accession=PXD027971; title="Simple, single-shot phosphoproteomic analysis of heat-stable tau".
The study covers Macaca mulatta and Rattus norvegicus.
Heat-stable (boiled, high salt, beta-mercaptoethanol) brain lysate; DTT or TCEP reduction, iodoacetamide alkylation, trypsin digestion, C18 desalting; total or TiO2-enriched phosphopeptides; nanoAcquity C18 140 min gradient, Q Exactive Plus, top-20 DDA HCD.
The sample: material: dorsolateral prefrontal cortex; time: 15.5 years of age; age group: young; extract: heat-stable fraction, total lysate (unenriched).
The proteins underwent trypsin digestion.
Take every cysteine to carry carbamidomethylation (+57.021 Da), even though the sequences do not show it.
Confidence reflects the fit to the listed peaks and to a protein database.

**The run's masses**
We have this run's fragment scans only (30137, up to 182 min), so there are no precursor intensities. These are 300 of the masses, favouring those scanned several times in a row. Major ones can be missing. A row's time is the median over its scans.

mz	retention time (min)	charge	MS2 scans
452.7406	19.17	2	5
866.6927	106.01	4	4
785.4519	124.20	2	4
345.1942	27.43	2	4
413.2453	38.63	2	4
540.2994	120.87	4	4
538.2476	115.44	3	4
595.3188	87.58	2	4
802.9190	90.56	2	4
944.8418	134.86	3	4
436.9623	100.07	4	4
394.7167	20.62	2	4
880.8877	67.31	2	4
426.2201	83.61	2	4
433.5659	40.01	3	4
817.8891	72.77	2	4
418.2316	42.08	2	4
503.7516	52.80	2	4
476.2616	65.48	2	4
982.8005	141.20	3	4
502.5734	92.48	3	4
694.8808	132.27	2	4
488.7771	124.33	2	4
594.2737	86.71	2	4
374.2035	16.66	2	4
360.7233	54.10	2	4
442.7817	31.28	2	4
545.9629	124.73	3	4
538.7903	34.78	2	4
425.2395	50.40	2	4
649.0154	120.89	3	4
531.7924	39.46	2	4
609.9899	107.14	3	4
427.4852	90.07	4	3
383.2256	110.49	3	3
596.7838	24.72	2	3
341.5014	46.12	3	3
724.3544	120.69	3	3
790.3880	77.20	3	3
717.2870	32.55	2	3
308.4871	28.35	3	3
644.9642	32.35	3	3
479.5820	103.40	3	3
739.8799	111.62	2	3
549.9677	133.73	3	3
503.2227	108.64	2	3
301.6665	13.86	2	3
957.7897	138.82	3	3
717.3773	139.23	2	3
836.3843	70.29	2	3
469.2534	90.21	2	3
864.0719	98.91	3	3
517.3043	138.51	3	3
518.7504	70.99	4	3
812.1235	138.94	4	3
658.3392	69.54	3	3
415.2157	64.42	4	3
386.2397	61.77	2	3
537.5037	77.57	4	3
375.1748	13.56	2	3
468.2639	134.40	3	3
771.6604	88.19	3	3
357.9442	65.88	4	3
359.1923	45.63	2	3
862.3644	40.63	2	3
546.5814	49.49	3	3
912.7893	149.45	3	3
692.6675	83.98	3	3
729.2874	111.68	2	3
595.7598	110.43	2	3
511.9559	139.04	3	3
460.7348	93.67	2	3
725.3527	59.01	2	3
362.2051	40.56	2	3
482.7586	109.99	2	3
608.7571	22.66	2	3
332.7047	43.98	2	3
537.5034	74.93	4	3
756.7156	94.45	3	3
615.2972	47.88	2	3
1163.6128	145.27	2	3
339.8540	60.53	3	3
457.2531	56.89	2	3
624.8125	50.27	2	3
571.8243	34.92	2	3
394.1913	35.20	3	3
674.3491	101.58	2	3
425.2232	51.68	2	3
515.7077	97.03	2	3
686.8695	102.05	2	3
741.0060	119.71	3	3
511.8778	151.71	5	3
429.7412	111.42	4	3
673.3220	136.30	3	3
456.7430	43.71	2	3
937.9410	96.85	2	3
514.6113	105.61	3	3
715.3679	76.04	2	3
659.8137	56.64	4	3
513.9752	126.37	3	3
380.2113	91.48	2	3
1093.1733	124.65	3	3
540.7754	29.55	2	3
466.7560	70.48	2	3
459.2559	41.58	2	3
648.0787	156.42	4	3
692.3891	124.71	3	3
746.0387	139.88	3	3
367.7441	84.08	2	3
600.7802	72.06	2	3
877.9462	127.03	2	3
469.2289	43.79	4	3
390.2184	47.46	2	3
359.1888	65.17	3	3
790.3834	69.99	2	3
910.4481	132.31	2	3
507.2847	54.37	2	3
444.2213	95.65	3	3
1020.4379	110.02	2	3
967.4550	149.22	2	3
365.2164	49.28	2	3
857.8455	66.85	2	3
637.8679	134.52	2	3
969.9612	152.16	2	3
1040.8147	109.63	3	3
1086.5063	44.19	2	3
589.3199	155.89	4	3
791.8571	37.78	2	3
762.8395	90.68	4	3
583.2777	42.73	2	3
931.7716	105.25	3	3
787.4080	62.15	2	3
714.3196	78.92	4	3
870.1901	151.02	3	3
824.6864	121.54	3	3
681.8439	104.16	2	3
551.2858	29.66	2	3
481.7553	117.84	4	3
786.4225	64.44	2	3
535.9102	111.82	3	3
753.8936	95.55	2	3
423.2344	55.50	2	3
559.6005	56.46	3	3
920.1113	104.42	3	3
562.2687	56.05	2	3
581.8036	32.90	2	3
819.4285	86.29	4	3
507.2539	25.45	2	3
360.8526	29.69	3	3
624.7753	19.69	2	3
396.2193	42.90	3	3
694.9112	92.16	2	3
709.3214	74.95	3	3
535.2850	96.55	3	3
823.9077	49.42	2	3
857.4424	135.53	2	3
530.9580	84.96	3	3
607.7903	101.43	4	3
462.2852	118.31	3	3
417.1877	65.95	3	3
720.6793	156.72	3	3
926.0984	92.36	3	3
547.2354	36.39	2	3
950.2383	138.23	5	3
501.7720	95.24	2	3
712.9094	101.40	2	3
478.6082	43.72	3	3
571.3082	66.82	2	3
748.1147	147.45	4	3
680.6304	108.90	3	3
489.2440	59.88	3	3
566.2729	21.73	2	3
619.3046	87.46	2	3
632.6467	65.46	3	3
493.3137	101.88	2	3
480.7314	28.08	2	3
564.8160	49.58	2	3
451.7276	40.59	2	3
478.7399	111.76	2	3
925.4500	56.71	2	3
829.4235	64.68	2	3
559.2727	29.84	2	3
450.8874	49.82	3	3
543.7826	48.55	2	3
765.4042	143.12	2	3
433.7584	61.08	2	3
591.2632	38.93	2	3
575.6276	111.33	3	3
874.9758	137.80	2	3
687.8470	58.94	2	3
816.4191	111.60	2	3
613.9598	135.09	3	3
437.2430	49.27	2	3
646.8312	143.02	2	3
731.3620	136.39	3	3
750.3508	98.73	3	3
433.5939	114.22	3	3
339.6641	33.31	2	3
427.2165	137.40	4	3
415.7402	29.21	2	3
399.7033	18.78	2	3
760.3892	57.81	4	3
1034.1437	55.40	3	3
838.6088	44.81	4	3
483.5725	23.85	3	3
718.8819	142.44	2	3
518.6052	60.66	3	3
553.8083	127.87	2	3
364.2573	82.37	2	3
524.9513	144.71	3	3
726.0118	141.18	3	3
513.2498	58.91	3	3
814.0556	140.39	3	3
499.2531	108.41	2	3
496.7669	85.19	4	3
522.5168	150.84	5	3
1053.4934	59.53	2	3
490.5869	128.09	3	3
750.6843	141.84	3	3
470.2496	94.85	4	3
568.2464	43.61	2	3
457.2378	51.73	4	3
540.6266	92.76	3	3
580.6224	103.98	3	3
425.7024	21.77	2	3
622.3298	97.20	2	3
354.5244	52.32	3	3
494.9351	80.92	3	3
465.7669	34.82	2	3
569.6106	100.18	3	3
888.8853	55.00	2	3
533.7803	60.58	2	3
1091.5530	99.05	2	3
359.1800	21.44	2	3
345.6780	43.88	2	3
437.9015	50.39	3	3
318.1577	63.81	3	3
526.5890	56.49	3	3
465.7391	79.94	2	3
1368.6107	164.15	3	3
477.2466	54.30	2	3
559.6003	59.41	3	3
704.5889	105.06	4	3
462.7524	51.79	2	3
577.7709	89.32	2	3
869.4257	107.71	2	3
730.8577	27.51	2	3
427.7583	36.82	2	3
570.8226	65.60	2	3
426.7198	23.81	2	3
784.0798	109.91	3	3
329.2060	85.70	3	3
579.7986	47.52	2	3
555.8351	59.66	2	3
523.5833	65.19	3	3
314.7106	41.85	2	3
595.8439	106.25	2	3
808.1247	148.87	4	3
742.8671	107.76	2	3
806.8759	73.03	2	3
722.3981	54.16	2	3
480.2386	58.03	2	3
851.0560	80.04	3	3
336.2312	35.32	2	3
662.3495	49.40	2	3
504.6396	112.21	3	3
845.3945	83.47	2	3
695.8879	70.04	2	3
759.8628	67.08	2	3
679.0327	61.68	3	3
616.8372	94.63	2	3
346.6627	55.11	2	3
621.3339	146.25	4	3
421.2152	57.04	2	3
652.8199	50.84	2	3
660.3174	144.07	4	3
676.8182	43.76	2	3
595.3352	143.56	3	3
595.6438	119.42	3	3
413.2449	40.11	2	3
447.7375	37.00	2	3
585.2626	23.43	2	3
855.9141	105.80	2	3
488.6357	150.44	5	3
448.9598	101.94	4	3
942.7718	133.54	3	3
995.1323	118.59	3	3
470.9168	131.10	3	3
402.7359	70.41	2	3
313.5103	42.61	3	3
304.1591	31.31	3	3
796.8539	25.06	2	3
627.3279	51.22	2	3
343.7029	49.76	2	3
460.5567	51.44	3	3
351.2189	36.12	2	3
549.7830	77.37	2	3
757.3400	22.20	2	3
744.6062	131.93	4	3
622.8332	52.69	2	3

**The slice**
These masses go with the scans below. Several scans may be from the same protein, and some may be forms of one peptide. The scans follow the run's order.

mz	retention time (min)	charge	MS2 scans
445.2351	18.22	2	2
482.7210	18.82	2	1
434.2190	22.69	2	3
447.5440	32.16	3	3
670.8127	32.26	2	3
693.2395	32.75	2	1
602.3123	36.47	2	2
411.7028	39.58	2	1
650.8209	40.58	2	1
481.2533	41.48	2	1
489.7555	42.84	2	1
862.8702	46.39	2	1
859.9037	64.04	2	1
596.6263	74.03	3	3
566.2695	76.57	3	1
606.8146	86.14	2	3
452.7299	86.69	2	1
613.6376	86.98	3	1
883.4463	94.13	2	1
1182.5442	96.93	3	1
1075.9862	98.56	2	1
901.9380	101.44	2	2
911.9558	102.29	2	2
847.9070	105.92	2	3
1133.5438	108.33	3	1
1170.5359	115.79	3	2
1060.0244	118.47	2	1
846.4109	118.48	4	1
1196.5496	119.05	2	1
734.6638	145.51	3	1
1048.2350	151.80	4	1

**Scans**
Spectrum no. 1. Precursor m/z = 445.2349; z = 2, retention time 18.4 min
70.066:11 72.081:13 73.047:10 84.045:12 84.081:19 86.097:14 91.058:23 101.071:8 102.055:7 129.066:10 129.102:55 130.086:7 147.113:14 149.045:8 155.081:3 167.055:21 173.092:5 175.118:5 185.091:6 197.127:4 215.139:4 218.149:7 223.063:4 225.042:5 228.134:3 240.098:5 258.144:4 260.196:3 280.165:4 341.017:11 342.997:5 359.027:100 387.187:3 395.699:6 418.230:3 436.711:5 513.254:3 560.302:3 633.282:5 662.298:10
Putative peptide: VKEEEQK 90%
Annotation:
  147.113 y1
  662.298 y5
  395.699 y6(2+)
  129.102 y1-H2O
  130.086 y1-NH3
  258.144 y2-NH3
  387.187 y3-NH3
  72.081 imm(V)
  84.045 imm(E-H2O)
  84.081 imm(K-NH3)
  101.071 imm(Q)
  102.055 imm(E)

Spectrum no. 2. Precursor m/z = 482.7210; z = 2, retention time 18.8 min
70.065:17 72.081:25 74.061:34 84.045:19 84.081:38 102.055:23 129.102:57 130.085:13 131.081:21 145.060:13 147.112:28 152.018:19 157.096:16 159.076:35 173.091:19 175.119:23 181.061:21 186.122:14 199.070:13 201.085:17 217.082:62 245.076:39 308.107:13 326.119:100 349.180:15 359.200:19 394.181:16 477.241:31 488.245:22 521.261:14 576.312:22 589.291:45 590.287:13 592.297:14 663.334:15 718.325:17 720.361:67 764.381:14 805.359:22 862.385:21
Putative peptide: DEGSVQSSR 99%
Annotation:
  175.119 y1
  349.180 y3
  477.241 y4
  576.312 y5
  663.334 y6
  720.361 y7
  245.076 b2
  217.082 a2
  72.081 imm(V)
  84.045 imm(E-H2O)
  102.055 imm(E)

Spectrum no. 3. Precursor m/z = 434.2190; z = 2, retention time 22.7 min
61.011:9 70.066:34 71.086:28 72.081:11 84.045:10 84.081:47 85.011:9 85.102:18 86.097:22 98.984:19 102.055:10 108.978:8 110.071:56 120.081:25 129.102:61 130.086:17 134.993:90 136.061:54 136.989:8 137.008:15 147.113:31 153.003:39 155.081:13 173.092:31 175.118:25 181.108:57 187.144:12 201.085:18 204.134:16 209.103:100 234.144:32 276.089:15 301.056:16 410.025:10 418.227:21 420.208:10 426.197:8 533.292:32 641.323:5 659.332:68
Putative peptide: HAPGSPSSK 99%
Annotation:
  147.113 y1
  234.144 y2
  418.227 y4
  659.332 y7
  209.103 b2
  129.102 y1-H2O
  130.086 y1-NH3
  641.323 y7-H2O
  181.108 a2
  426.197 int(PGSPS)
  70.066 imm(P)
  84.081 imm(K-NH3)
  110.071 imm(H)

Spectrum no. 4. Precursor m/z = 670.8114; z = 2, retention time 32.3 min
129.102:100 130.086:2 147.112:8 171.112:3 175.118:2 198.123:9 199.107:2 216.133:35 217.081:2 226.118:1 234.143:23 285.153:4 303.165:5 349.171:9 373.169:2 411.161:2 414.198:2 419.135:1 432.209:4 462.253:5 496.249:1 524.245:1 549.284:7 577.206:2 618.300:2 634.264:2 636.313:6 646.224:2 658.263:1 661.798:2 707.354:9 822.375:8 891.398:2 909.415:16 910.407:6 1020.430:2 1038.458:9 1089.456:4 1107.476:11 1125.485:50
Putative peptide: SKSESDASSLDSK 99%
Annotation:
  147.112 y1
  234.143 y2
  349.171 y3
  462.253 y4
  549.284 y5
  636.313 y6
  707.354 y7
  822.375 y8
  909.415 y9
  1038.458 y10
  1125.485 y11
  216.133 b2
  303.165 b3
  432.209 b4
  634.264 b6
  1107.476 b11
  129.102 y1-H2O
  130.086 y1-NH3
  618.300 y6-H2O
  891.398 y9-H2O
  198.123 b2-H2O
  199.107 b2-NH3
  285.153 b3-H2O
  414.198 b4-H2O
  1089.456 b11-H2O
  661.798 parent-H2O(2+)
  217.081 int(SE)

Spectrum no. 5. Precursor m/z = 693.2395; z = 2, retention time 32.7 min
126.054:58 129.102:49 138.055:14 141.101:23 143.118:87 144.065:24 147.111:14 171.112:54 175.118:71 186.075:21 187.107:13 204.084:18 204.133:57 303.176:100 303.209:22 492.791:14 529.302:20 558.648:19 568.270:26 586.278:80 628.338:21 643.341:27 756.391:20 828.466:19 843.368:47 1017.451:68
Putative peptide: no peptide assigned

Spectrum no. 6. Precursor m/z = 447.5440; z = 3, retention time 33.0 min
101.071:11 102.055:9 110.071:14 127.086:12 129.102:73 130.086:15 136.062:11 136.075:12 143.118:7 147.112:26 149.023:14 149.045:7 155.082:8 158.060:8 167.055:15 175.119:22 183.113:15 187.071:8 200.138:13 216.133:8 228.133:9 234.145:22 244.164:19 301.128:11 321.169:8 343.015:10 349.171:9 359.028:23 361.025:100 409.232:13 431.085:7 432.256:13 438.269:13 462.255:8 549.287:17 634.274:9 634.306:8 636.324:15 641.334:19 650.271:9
Same neutral mass as scan 4, in a different charge state. Shared peaks include scan 4's b2, y1, y2, y3, y4, y5 and y6.
Putative peptide: SKSESDASSLDSK 99%
Annotation:
  147.112 y1
  234.145 y2
  349.171 y3
  462.255 y4
  549.287 y5
  636.324 y6
  216.133 b2
  129.102 y1-H2O
  130.086 y1-NH3
  102.055 imm(E)

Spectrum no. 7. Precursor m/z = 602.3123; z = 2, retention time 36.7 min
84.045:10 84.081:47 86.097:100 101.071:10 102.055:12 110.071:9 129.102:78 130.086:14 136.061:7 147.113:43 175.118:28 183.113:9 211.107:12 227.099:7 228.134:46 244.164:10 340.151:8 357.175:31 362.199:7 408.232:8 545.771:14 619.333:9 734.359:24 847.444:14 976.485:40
Putative peptide: LNEIDKESQK 99%
Annotation:
  147.113 y1
  362.199 y3
  619.333 y5
  734.359 y6
  847.444 y7
  976.485 y8
  545.771 y9(2+)
  228.134 b2
  357.175 b3
  129.102 y1-H2O
  130.086 y1-NH3
  211.107 b2-NH3
  340.151 b3-NH3
  84.045 imm(E-H2O)
  84.081 imm(K-NH3)
  86.097 imm(L/I)
  101.071 imm(Q)
  102.055 imm(E)

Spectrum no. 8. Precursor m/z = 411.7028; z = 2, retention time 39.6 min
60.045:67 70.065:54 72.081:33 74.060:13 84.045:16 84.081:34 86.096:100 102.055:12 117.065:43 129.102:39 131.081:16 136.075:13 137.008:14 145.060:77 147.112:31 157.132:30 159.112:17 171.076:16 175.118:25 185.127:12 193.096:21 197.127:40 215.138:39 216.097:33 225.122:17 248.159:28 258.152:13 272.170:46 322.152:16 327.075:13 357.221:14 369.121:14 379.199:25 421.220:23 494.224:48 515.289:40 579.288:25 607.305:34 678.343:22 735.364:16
Putative peptide: SGAIDMTK 90%
Annotation:
  147.112 y1
  248.159 y2
  379.199 y3
  494.224 y4
  607.305 y5
  678.343 y6
  735.364 y7
  145.060 b2
  216.097 b3
  129.102 y1-H2O
  60.045 a1
  117.065 a2
  157.132 int(AI-CO)
  185.127 int(AI)
  74.060 imm(T)
  84.081 imm(K-NH3)
  86.096 imm(L/I)

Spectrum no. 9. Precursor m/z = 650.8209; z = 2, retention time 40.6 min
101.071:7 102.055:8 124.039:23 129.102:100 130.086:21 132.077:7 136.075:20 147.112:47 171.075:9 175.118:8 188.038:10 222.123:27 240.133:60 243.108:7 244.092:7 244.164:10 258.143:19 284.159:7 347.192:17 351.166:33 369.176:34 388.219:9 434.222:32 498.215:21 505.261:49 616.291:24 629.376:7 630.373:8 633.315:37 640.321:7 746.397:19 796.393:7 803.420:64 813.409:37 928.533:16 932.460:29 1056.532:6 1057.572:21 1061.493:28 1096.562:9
Putative peptide: [Gln->pyro-Glu]-QKEEGLQASAEK 99%
Annotation:
  147.112 y1
  347.192 y3
  434.222 y4
  505.261 y5
  633.315 y6
  746.397 y7
  803.420 y8
  932.460 y9
  1061.493 y10
  240.133 b2
  369.176 b3
  498.215 b4
  796.393 b7
  129.102 y1-H2O
  130.086 y1-NH3
  258.143 y2-H2O
  616.291 y6-NH3
  222.123 b2-H2O
  351.166 b3-H2O
  101.071 imm(Q)
  102.055 imm(E)

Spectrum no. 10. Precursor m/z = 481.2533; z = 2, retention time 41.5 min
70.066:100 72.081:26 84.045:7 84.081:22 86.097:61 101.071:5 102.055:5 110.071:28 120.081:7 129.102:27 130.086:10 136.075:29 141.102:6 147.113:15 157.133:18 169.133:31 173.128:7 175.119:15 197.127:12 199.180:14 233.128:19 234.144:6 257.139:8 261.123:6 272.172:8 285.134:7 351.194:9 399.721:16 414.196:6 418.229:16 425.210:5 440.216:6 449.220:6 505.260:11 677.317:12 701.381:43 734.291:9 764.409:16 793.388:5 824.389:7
Putative peptide: YPPVSPSSK 99%
Annotation:
  147.113 y1
  234.144 y2
  418.229 y4
  505.260 y5
  701.381 y7
  351.194 y7(2+)
  399.721 y8(2+)
  261.123 b2
  129.102 y1-H2O
  130.086 y1-NH3
  233.128 a2
  169.133 int(PV-CO)
  197.127 int(PV)
  70.066 imm(P)
  72.081 imm(V)
  84.081 imm(K-NH3)
  136.075 imm(Y)

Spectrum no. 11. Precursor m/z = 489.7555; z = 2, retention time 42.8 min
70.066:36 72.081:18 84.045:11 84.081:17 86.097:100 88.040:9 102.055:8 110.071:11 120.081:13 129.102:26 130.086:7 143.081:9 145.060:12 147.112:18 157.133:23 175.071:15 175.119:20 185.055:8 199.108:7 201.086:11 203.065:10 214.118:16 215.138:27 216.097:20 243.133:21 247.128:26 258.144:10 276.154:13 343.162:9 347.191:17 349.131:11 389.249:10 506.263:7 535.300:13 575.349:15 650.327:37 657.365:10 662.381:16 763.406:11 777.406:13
Compared with scan 8, this peptide measures about 156.11 Da heavier. The peaks in common include scan 8's b2 and b3. Moved by the same mass: that scan's y3 to 535.300 (y4 here), y4 to 650.327 (y5 here), y5 to 763.406 (y6 here).
Putative peptide: SGAIDMTKR 99%
Annotation:
  175.119 y1
  535.300 y4
  650.327 y5
  763.406 y6
  145.060 b2
  216.097 b3
  84.081 imm(K-NH3)
  86.097 imm(L/I)
  88.040 imm(D)
Probable second peptide in the scan: DSDSSVLTR, 2+, precursor 490.24. Ions: b2 203.065, y3 389.249, y5 575.349, y6 662.381, y7 777.406

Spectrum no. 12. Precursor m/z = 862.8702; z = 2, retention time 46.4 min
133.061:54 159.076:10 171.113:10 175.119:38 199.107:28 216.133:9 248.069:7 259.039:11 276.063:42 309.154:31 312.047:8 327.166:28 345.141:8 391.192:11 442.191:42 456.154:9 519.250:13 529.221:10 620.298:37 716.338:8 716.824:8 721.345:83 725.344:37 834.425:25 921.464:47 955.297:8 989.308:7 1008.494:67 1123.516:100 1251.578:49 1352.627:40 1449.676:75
Putative peptide: DCPTQDSSITTQTDR 99%
Annotation:
  175.119 y1
  391.192 y3
  519.250 y4
  620.298 y5
  721.345 y6
  834.425 y7
  921.464 y8
  1008.494 y9
  1123.516 y10
  1251.578 y11
  1352.627 y12
  1449.676 y13
  725.344 y13(2+)
  276.063 b2
  716.338 y13-H2O(2+)
  716.824 y13-NH3(2+)
  456.154 b4-H2O
  248.069 a2
  171.113 int(PT-CO)
  199.107 int(PT)
  309.154 int(PTQ-H2O)
  327.166 int(PTQ)
  345.141 int(TQD)
  442.191 int(PTQD)
  529.221 int(PTQDS)

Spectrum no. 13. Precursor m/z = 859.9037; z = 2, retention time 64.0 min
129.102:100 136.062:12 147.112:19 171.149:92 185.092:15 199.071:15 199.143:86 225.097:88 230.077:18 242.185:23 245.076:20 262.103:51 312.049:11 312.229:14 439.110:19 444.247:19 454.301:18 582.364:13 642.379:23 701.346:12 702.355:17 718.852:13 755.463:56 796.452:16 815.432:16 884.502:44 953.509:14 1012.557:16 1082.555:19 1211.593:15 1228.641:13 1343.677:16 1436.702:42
Putative peptide: VVLKSDIEQSEDNNE 99%
Annotation:
  262.103 y2
  199.143 b2
  312.229 b3
  642.379 b6
  755.463 b7
  884.502 b8
  1012.557 b9
  1228.641 b11
  1343.677 b12
  245.076 y2-NH3
  1082.555 b10-NH3
  1211.593 b11-NH3
  171.149 a2
  230.077 int(DN)
  242.185 int(LK)
  444.247 int(LKSD)

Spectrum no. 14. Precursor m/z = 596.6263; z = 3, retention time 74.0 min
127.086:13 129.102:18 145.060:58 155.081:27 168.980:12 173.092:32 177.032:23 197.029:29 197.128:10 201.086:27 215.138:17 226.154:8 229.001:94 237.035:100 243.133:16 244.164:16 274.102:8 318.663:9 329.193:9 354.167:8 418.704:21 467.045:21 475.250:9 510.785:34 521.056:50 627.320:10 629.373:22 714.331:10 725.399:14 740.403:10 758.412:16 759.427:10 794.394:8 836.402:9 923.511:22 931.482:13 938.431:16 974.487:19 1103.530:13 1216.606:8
Putative peptide: AEELELESEEGATRPK 90%
Annotation:
  244.164 y2
  629.373 y6
  758.412 y7
  974.487 y9
  1103.530 y10
  1216.606 y11
  794.394 y14(2+)
  201.086 b2
  129.102 y1-H2O
  226.154 y2-H2O
  740.403 y7-H2O
  173.092 a2

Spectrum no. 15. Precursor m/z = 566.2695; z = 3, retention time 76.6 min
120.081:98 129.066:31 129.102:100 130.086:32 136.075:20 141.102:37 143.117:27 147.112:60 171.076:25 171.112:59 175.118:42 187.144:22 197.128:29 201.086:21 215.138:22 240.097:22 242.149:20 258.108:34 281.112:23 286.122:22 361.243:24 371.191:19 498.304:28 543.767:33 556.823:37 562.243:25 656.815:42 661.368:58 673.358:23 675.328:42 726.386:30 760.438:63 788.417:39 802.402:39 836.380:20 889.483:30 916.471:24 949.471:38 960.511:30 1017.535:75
Putative peptide: ESPAPEHFEQEQLR 90%
Annotation:
  175.118 y1
  673.358 y5
  802.402 y6
  949.471 y7
  543.767 y8(2+)
  656.815 y10(2+)
  120.081 imm(F)
Probable second peptide in the scan: LGAEVYHTLK, 2+, precursor 565.81. Ions: y1 147.112, b2 171.112, b3 242.149, y3 361.243, b4 371.191, y4 498.304, y5 661.368, y8 960.511, y9 1017.535

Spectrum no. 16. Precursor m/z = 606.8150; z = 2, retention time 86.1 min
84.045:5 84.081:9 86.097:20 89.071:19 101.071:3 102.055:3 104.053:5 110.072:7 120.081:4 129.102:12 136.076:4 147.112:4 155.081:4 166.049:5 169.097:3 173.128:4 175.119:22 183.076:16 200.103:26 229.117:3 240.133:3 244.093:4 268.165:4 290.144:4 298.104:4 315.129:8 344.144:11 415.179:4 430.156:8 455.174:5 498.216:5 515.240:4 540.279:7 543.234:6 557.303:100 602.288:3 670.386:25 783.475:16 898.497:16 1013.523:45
Putative peptide: AQDDLIPAVDR 99%
Annotation:
  175.119 y1
  290.144 y2
  557.303 y5
  670.386 y6
  783.475 y7
  898.497 y8
  1013.523 y9
  200.103 b2
  315.129 b3
  430.156 b4
  540.279 y5-NH3
  183.076 b2-NH3
  298.104 b3-NH3
  169.097 int(PA)
  229.117 int(DL)
  244.093 int(QD)
  268.165 int(PAV)
  344.144 int(DDL)
  84.045 imm(Q-NH3)
  86.097 imm(L/I)
  101.071 imm(Q)

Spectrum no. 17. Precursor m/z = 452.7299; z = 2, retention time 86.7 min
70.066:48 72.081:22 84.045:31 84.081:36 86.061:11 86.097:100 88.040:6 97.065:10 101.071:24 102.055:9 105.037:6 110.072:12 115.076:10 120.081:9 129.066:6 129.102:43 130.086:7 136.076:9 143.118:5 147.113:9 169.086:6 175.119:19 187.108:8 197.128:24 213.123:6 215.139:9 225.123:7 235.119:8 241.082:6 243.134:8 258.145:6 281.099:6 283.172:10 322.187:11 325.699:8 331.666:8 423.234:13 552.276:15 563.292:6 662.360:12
Putative peptide: [Gln->pyro-Glu]-QLQETFR 99%
Annotation:
  175.119 y1
  322.187 y2
  423.234 y3
  552.276 y4
  225.123 b2
  331.666 y5-H2O(2+)
  84.045 a1
  197.128 a2
  86.097 imm(L/I)
  101.071 imm(Q)
  102.055 imm(E)
  120.081 imm(F)

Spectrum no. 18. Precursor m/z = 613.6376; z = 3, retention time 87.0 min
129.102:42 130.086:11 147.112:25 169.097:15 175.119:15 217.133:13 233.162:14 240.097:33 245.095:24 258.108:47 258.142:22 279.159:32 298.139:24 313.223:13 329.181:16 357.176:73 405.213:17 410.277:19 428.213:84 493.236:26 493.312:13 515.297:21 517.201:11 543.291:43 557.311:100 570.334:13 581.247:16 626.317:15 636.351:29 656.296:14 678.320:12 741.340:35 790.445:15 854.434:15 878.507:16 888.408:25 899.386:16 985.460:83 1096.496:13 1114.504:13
Putative peptide: KLAPM[Oxidation]PAEPFDNTTYK 99%
Annotation:
  147.112 y1
  626.317 y5
  741.340 y6
  888.408 y7
  985.460 y8
  493.236 y8(2+)
  1114.504 y9
  313.223 b3
  410.277 b4
  557.311 b5
  279.159 b5(2+)
  854.434 b8
  129.102 y1-H2O
  130.086 y1-NH3
  1096.496 y9-H2O
  493.312 b5-CH4SO
  636.351 b6-H2O
  790.445 b8-CH4SO
  169.097 int(AP)
  245.095 int(PM[Oxidation])
  298.139 int(PAE)

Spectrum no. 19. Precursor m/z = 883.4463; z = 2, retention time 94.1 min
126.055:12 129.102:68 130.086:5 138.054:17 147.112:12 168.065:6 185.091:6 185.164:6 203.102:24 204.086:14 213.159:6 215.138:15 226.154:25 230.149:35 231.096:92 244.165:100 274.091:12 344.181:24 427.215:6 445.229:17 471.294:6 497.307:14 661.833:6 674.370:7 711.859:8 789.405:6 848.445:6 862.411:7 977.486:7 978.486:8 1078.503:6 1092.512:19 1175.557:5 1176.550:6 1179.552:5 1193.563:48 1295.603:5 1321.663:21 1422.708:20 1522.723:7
Putative peptide: TEITKTDETFENLPK 99%
Annotation:
  147.112 y1
  244.165 y2
  471.294 y4
  848.445 y7
  977.486 y8
  1092.512 y9
  1193.563 y10
  1321.663 y11
  1422.708 y12
  711.859 y12(2+)
  231.096 b2
  344.181 b3
  445.229 b4
  674.370 b6
  789.405 b7
  1295.603 b11
  1522.723 b13
  129.102 y1-H2O
  130.086 y1-NH3
  226.154 y2-H2O
  1175.557 y10-H2O
  1176.550 y10-NH3
  427.215 b4-H2O
  203.102 a2
  215.138 int(IT)
  230.149 int(TK)
  978.486 y8+i

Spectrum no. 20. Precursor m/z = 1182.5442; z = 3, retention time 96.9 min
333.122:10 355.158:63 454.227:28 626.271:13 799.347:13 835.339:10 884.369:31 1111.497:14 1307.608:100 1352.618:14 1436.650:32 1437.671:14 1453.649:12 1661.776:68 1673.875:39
Putative peptide: YVSSEGTEKEEITVQGM[Oxidation]PQEPVNIEEGDGYSK 90%
Annotation:
  454.227 y4
  626.271 y6
  884.369 y8
  1111.497 y10
  1307.608 y12
  1436.650 y13
  1661.776 y15
  1352.618 b12
  1453.649 b13
  835.339 b8-H2O
  333.122 int(QGM[Oxidation])
  355.158 int(PQE)

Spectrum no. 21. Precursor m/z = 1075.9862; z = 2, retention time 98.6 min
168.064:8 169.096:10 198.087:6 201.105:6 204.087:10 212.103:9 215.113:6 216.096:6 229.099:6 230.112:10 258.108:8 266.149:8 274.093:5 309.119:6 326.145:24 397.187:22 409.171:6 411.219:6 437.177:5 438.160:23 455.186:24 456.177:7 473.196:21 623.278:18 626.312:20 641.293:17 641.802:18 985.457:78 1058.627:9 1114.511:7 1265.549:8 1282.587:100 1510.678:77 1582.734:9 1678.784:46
Putative peptide: GGTQEPAPMPAEPFDNTTYK 90%
Annotation:
  411.219 y3
  626.312 y5
  985.457 y8
  1114.511 y9
  1282.587 y11
  641.802 y11(2+)
  1510.678 y13
  1678.784 y15
  216.096 b3
  473.196 b5
  641.293 b7
  1265.549 y11-NH3
  198.087 b3-H2O
  326.145 b4-H2O
  455.186 b5-H2O
  456.177 b5-NH3
  623.278 b7-H2O
  169.096 int(PA)
  201.105 int(PM-CO)
  212.103 int(TQ-H2O)
  229.099 int(PM)
  230.112 int(TQ)
  258.108 int(QE)
  266.149 int(PAP)
  397.187 int(PAPM)

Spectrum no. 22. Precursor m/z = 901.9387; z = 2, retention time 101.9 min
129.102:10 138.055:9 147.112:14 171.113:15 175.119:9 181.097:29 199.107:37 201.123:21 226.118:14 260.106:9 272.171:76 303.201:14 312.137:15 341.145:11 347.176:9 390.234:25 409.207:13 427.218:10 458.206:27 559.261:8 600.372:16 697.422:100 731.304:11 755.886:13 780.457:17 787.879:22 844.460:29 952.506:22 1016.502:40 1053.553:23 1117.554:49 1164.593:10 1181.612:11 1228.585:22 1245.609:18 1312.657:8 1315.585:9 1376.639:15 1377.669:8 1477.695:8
Putative peptide: DLPTMQTGDM[Oxidation]PPLSGVK 99%
Annotation:
  147.112 y1
  303.201 y3
  390.234 y4
  600.372 y6
  697.422 y7
  844.460 y8
  1016.502 y10
  1117.554 y11
  1245.609 y12
  1376.639 y13
  1477.695 y14
  787.879 y15(2+)
  427.218 b4
  129.102 y1-H2O
  780.457 y8-CH4SO
  952.506 y10-CH4SO
  1053.553 y11-CH4SO
  1181.612 y12-CH4SO
  1228.585 y12-NH3
  1312.657 y13-CH4SO
  409.207 b4-H2O
  201.123 a2
  171.113 int(PT-CO)
  181.097 int(PT-H2O)
  199.107 int(PT)
  260.106 int(MQ)
  458.206 int(PTMQ)

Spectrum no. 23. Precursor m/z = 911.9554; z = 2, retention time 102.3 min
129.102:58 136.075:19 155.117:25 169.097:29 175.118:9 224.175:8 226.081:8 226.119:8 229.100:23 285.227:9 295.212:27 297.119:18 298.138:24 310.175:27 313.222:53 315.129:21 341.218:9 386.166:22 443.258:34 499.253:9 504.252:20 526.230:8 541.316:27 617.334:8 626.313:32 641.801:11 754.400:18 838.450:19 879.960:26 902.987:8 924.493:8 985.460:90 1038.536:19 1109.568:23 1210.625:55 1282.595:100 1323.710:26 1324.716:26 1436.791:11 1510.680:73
Against scan 18, this peptide measures about 15.99 Da lighter. Recurring here: that scan's b3, y5 and y8. Moved by the same mass: that scan's b5 to 541.316, b8 to 838.450.
Putative peptide: KLAPMPAEPFDNTTYK 90%
Annotation:
  310.175 y2
  626.313 y5
  985.460 y8
  1282.595 y11
  641.801 y11(2+)
  1510.680 y13
  313.222 b3
  541.316 b5
  838.450 b8
  129.102 y1-H2O
  224.175 b2-H2O
  295.212 b3-H2O
  285.227 a3
  169.097 int(AP)
  229.100 int(PM)
  298.138 int(PAE)
  526.230 int(PMPAE)
  136.075 imm(Y)

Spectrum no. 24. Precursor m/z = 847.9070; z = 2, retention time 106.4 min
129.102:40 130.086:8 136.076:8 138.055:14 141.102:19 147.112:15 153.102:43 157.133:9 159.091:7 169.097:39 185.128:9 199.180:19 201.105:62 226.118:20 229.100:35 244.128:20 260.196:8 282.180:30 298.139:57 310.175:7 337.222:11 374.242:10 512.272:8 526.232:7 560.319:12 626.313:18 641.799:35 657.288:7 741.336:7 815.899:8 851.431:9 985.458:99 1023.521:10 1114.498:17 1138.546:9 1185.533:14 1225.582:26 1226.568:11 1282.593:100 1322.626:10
Compared with scan 23, this peptide measures about 128.10 Da lighter. The peaks in common include scan 23's y2, y5, y8, y11 and y11(2+). Shifted by that mass: that scan's b3 to 185.128 (b2 here).
Putative peptide: LAPMPAEPFDNTTYK 99%
Annotation:
  147.112 y1
  310.175 y2
  512.272 y4
  626.313 y5
  741.336 y6
  985.458 y8
  1114.498 y9
  1185.533 y10
  1282.593 y11
  641.799 y11(2+)
  185.128 b2
  282.180 b3
  129.102 y1-H2O
  130.086 y1-NH3
  157.133 a2
  141.102 int(AP-CO)
  169.097 int(AP)
  201.105 int(PM-CO)
  229.100 int(PM)
  298.139 int(PAE)
  526.232 int(PMPAE)
  657.288 int(PAEPFD)
  136.076 imm(Y)

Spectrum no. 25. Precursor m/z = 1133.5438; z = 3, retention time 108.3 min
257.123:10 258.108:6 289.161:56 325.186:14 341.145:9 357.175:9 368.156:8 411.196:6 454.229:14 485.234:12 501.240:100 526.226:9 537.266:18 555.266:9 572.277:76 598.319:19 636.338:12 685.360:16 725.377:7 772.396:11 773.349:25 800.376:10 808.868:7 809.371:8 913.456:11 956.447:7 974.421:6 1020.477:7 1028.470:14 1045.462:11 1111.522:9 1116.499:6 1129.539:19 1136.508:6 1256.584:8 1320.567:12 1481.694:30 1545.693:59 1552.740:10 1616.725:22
Putative peptide: VEQQLSDLDTPVQETVAPQGQDM[Oxidation]TSIAPDNR 99%
Annotation:
  289.161 y2
  501.240 y4
  572.277 y5
  772.396 y7
  1020.477 y9
  1545.693 y14
  773.349 y14(2+)
  1616.725 y15
  808.868 y15(2+)
  357.175 b3
  485.234 b4
  598.319 b5
  800.376 b7
  913.456 b8
  1129.539 b10
  1256.584 y12-CH4SO
  1481.694 y14-CH4SO
  1552.740 y15-CH4SO
  1111.522 b10-H2O
  257.123 int(QQ)
  258.108 int(EQ)
  325.186 int(PVQ)
  411.196 int(PQGQ)
  454.229 int(PVQE)
  526.226 int(PQGQD)
  809.371 y15(2+)+i

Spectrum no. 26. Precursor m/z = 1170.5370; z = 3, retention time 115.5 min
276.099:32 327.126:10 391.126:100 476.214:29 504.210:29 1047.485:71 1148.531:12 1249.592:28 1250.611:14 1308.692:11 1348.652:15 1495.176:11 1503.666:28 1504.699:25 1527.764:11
Putative peptide: M[Oxidation]QDLPEESSLEYRQEYFVTTPGTEASETQK 60%
Annotation:
  1047.485 y10
  1148.531 y11
  1249.592 y12
  1348.652 y13
  1503.666 y26(2+)
  276.099 b2
  391.126 b3
  504.210 b4
  1495.176 y26-NH3(2+)
  327.126 b3-CH4SO
  476.214 a4

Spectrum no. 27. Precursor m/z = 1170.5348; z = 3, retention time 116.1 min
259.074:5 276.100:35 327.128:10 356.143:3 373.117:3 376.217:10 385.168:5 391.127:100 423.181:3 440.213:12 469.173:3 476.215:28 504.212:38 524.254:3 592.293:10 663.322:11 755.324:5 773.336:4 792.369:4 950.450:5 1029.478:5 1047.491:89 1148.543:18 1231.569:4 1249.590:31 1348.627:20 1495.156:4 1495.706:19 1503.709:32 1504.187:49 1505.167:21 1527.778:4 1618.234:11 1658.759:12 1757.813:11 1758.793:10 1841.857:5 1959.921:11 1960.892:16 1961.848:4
Putative peptide: M[Oxidation]QDLPEESSLEYRQEYFVTTPGTEASETQK 90%
Annotation:
  376.217 y3
  592.293 y5
  663.322 y6
  792.369 y7
  950.450 y9
  1047.491 y10
  524.254 y10(2+)
  1148.543 y11
  1249.590 y12
  1495.706 y14
  1658.759 y15
  1503.709 y26(2+)
  276.100 b2
  391.127 b3
  504.212 b4
  1618.234 b28(2+)
  1029.478 y10-H2O
  1231.569 y12-H2O
  1495.156 y26-NH3(2+)
  259.074 b2-NH3
  327.128 b3-CH4SO
  373.117 b3-H2O
  440.213 b4-CH4SO
  476.215 a4
  356.143 int(PEE)
  385.168 int(PGTE)

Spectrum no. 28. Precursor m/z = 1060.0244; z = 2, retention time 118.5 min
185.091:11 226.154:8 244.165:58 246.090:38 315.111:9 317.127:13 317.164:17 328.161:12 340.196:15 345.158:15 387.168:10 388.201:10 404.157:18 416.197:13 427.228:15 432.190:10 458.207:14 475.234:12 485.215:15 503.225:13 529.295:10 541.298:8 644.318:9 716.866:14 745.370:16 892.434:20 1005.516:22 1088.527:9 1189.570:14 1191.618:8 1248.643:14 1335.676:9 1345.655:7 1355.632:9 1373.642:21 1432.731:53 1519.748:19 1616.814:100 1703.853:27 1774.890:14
Putative peptide: GGMVASPSPSGSVLFTDEGVPK 99%
Annotation:
  244.165 y2
  529.295 y5
  644.318 y6
  745.370 y7
  892.434 y8
  1005.516 y9
  1191.618 y11
  1248.643 y12
  1335.676 y13
  1432.731 y14
  716.866 y14(2+)
  1519.748 y15
  1616.814 y16
  1703.853 y17
  1774.890 y18
  246.090 b3
  345.158 b4
  416.197 b5
  503.225 b6
  226.154 y2-H2O
  485.215 b6-H2O
  317.164 a4
  388.201 a5
  475.234 a6
  185.091 int(SP)
  541.298 int(PSGSVL)

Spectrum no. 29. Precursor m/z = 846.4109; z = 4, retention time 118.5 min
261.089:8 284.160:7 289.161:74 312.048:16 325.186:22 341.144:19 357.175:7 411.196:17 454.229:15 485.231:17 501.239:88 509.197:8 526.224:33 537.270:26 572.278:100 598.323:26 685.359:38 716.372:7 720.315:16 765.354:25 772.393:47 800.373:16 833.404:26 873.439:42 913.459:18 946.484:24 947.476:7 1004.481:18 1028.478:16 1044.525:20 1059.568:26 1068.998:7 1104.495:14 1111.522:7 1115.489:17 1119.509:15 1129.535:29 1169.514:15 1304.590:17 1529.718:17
Against scan 25, the neutral mass is about 16.00 Da lighter. Shared peaks include scan 25's b5, b7, b8, b10, y2, y4, y5 and y7. Shifted by that mass, divided by the ion's charge: that scan's y9 to 1004.481, y14 to 1529.718, y14(2+) to 765.354.
Putative peptide: VEQQLSDLDTPVQETVAPQGQDMTSIAPDNR 99%
Annotation:
  289.161 y2
  501.239 y4
  572.278 y5
  772.393 y7
  873.439 y8
  1004.481 y9
  1119.509 y10
  1304.590 y12
  1529.718 y14
  765.354 y14(2+)
  357.175 b3
  485.231 b4
  598.323 b5
  685.359 b6
  800.373 b7
  913.459 b8
  1028.478 b9
  1129.535 b10
  1111.522 b10-H2O
  325.186 int(PVQ)
  411.196 int(PQGQ)
  454.229 int(PVQE)
  526.224 int(PQGQD)

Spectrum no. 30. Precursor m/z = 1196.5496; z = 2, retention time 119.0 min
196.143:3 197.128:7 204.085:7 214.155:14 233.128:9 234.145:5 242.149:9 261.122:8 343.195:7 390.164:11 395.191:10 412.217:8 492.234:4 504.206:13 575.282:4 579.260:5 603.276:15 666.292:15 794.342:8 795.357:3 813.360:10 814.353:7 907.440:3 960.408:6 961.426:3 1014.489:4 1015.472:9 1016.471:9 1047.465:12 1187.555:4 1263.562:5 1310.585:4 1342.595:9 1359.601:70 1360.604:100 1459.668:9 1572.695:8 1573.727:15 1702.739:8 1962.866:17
Putative peptide: QITSPYENVPSQ[Deamidated]SFFSSEESK 85%
Annotation:
  234.145 y2
  492.234 y4
  579.260 y5
  666.292 y6
  813.360 y7
  1047.465 y9
  1263.562 y11
  1360.604 y12
  1459.668 y13
  1573.727 y14
  1702.739 y15
  1962.866 y17
  242.149 b2
  343.195 b3
  795.357 y7-H2O
  1342.595 y12-H2O
  412.217 b4-H2O
  1014.489 b9-H2O
  1015.472 b9-NH3
  214.155 a2
  1187.555 parent-H2O(2+)
  197.128 int(VP)
  233.128 int(PY-CO)
  261.122 int(PY)
  390.164 int(PYE)
  504.206 int(PYEN)
  603.276 int(PYENV)
  1016.471 b9-NH3+i

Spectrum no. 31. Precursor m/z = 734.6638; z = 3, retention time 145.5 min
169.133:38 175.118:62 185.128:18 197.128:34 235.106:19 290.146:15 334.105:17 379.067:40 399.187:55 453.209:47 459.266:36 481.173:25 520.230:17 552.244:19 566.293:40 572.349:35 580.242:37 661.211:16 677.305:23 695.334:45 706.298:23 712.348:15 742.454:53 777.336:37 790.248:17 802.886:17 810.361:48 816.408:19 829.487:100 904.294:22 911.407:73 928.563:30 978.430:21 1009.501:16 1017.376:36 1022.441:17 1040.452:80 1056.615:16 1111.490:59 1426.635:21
Putative peptide: FSMDVPVSDLAETDEIYDR 90%
Annotation:
  175.118 y1
  290.146 y2
  453.209 y3
  566.293 y4
  695.334 y5
  810.361 y6
  911.407 y7
  1040.452 y8
  1111.490 y9
  1426.635 y12
  235.106 b2
  481.173 b4
  580.242 b5
  677.305 b6
  978.430 b9
  1022.441 y8-H2O
  552.244 a5
  169.133 int(VP-CO)
  185.128 int(LA)
  197.128 int(VP)
  334.105 int(SMD)
  399.187 int(PVSD)

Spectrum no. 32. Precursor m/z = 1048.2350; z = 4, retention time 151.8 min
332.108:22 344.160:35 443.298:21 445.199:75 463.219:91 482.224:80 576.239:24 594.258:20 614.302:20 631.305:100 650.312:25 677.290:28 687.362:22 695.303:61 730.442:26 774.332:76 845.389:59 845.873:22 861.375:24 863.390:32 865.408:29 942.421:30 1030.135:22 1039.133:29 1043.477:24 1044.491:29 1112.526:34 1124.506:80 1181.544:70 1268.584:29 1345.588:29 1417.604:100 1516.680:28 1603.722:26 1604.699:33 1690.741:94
Putative peptide: TMPTYTPAP[Oxidation]PSAEYESSLSEDLLSSVDEENNEDEAKPK with an M+3 precursor 45%; or TMPTYTPAPP[Oxidation]SAEYESSLSEDLLSSVDEENNEDEAKPK with an M+3 precursor 45%
Annotation under the best match:
  443.298 y4
  687.362 y6
  1044.491 y9
  1417.604 y12
  1516.680 y13
  1603.722 y14
  1690.741 y15
  845.873 y15(2+)
  1124.506 y20(2+)
  594.258 b5
  695.303 b6
  863.390 b8
  576.239 b5-H2O
  677.290 b6-H2O
  845.389 b8-H2O
  332.108 int(SED)
  463.219 int(PTYT)
  631.305 int(PTYTPA)

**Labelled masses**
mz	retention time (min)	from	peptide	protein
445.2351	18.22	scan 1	VKEEEQK	Ankyrin-2 (G7MRU2)
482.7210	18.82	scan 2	DEGSVQSSR	Ankyrin-2 (G7MRU2)
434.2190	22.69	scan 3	HAPGSPSSK	Ankyrin-2 (G7MRU2)
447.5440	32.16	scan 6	SKSESDASSLDSK	Ankyrin-2 (G7MRU2)
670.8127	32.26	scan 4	SKSESDASSLDSK	Ankyrin-2 (G7MRU2)
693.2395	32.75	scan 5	not assigned	-
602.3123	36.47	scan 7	LNEIDKESQK	NDUFV3
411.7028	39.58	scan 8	SGAIDMTK	Ankyrin-2 (G7MRU2)
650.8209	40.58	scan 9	[Gln->pyro-Glu]-QKEEGLQASAEK	Ankyrin-2 (G7MRU2)
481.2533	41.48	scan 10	YPPVSPSSK	Ankyrin-2 (G7MRU2)
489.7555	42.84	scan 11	SGAIDMTKR	Ankyrin-2 (G7MRU2)
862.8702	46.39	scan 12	DCPTQDSSITTQTDR	Ankyrin-2 (G7MRU2)
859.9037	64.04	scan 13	VVLKSDIEQSEDNNE	a variant or close relative of Ankyrin-2 (G7MRU2)
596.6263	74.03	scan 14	AEELELESEEGATRPK	Ankyrin-2 (G7MRU2)
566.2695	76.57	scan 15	ESPAPEHFEQEQLR	GPRIN3
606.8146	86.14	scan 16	AQDDLIPAVDR	SHFL
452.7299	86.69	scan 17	[Gln->pyro-Glu]-QLQETFR	NDUFV3
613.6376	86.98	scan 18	KLAPM[Oxidation]PAEPFDNTTYK	a variant or close relative of NDUFV3
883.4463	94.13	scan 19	TEITKTDETFENLPK	Ankyrin-2 (G7MRU2)
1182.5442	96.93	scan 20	YVSSEGTEKEEITVQGM[Oxidation]PQEPVNIEEGDGYSK	Ankyrin-2 (G7MRU2)
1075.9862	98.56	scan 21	GGTQEPAPMPAEPFDNTTYK	a variant or close relative of NDUFV3
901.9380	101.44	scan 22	DLPTMQTGDM[Oxidation]PPLSGVK	Ankyrin-2 (G7MRU2)
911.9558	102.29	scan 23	KLAPMPAEPFDNTTYK	a variant or close relative of NDUFV3
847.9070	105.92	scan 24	LAPMPAEPFDNTTYK	NDUFV3
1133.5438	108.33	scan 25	VEQQLSDLDTPVQETVAPQGQDM[Oxidation]TSIAPDNR	Ankyrin-2 (G7MRU2)
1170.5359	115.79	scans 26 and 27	M[Oxidation]QDLPEESSLEYRQEYFVTTPGTEASETQK	Ankyrin-2 (G7MRU2)
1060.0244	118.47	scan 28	GGMVASPSPSGSVLFTDEGVPK	NDUFV3
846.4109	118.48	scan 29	VEQQLSDLDTPVQETVAPQGQDMTSIAPDNR	Ankyrin-2 (G7MRU2)
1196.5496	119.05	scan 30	QITSPYENVPSQ[Deamidated]SFFSSEESK	Ankyrin-2 (G7MRU2)
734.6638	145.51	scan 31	FSMDVPVSDLAETDEIYDR	Ankyrin-2 (G7MRU2)
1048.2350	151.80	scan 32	TMPTYTPAP[Oxidation]PSAEYESSLSEDLLSSVDEENNEDEAKPK with an M+3 precursor (site uncertain)	Ankyrin-2 (G7MRU2)

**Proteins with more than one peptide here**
- Scans 1, 2, 3, 4, 6, 8, 9, 10, 11, 12, 13, 14, 19, 20, 22, 25, 27, 29, 30, 31 and 32: 19 peptides of Ankyrin-2 (EGK_16033, G7MRU2) or of its close relatives. Scan 26 may belong here too.
- Scans 7, 17, 18, 21, 23, 24 and 28: 6 peptides of NADH dehydrogenase [ubiquinone] flavoprotein 3, mitochondrial isoform a (NDUFV3, H9FUU3) or of its close relatives.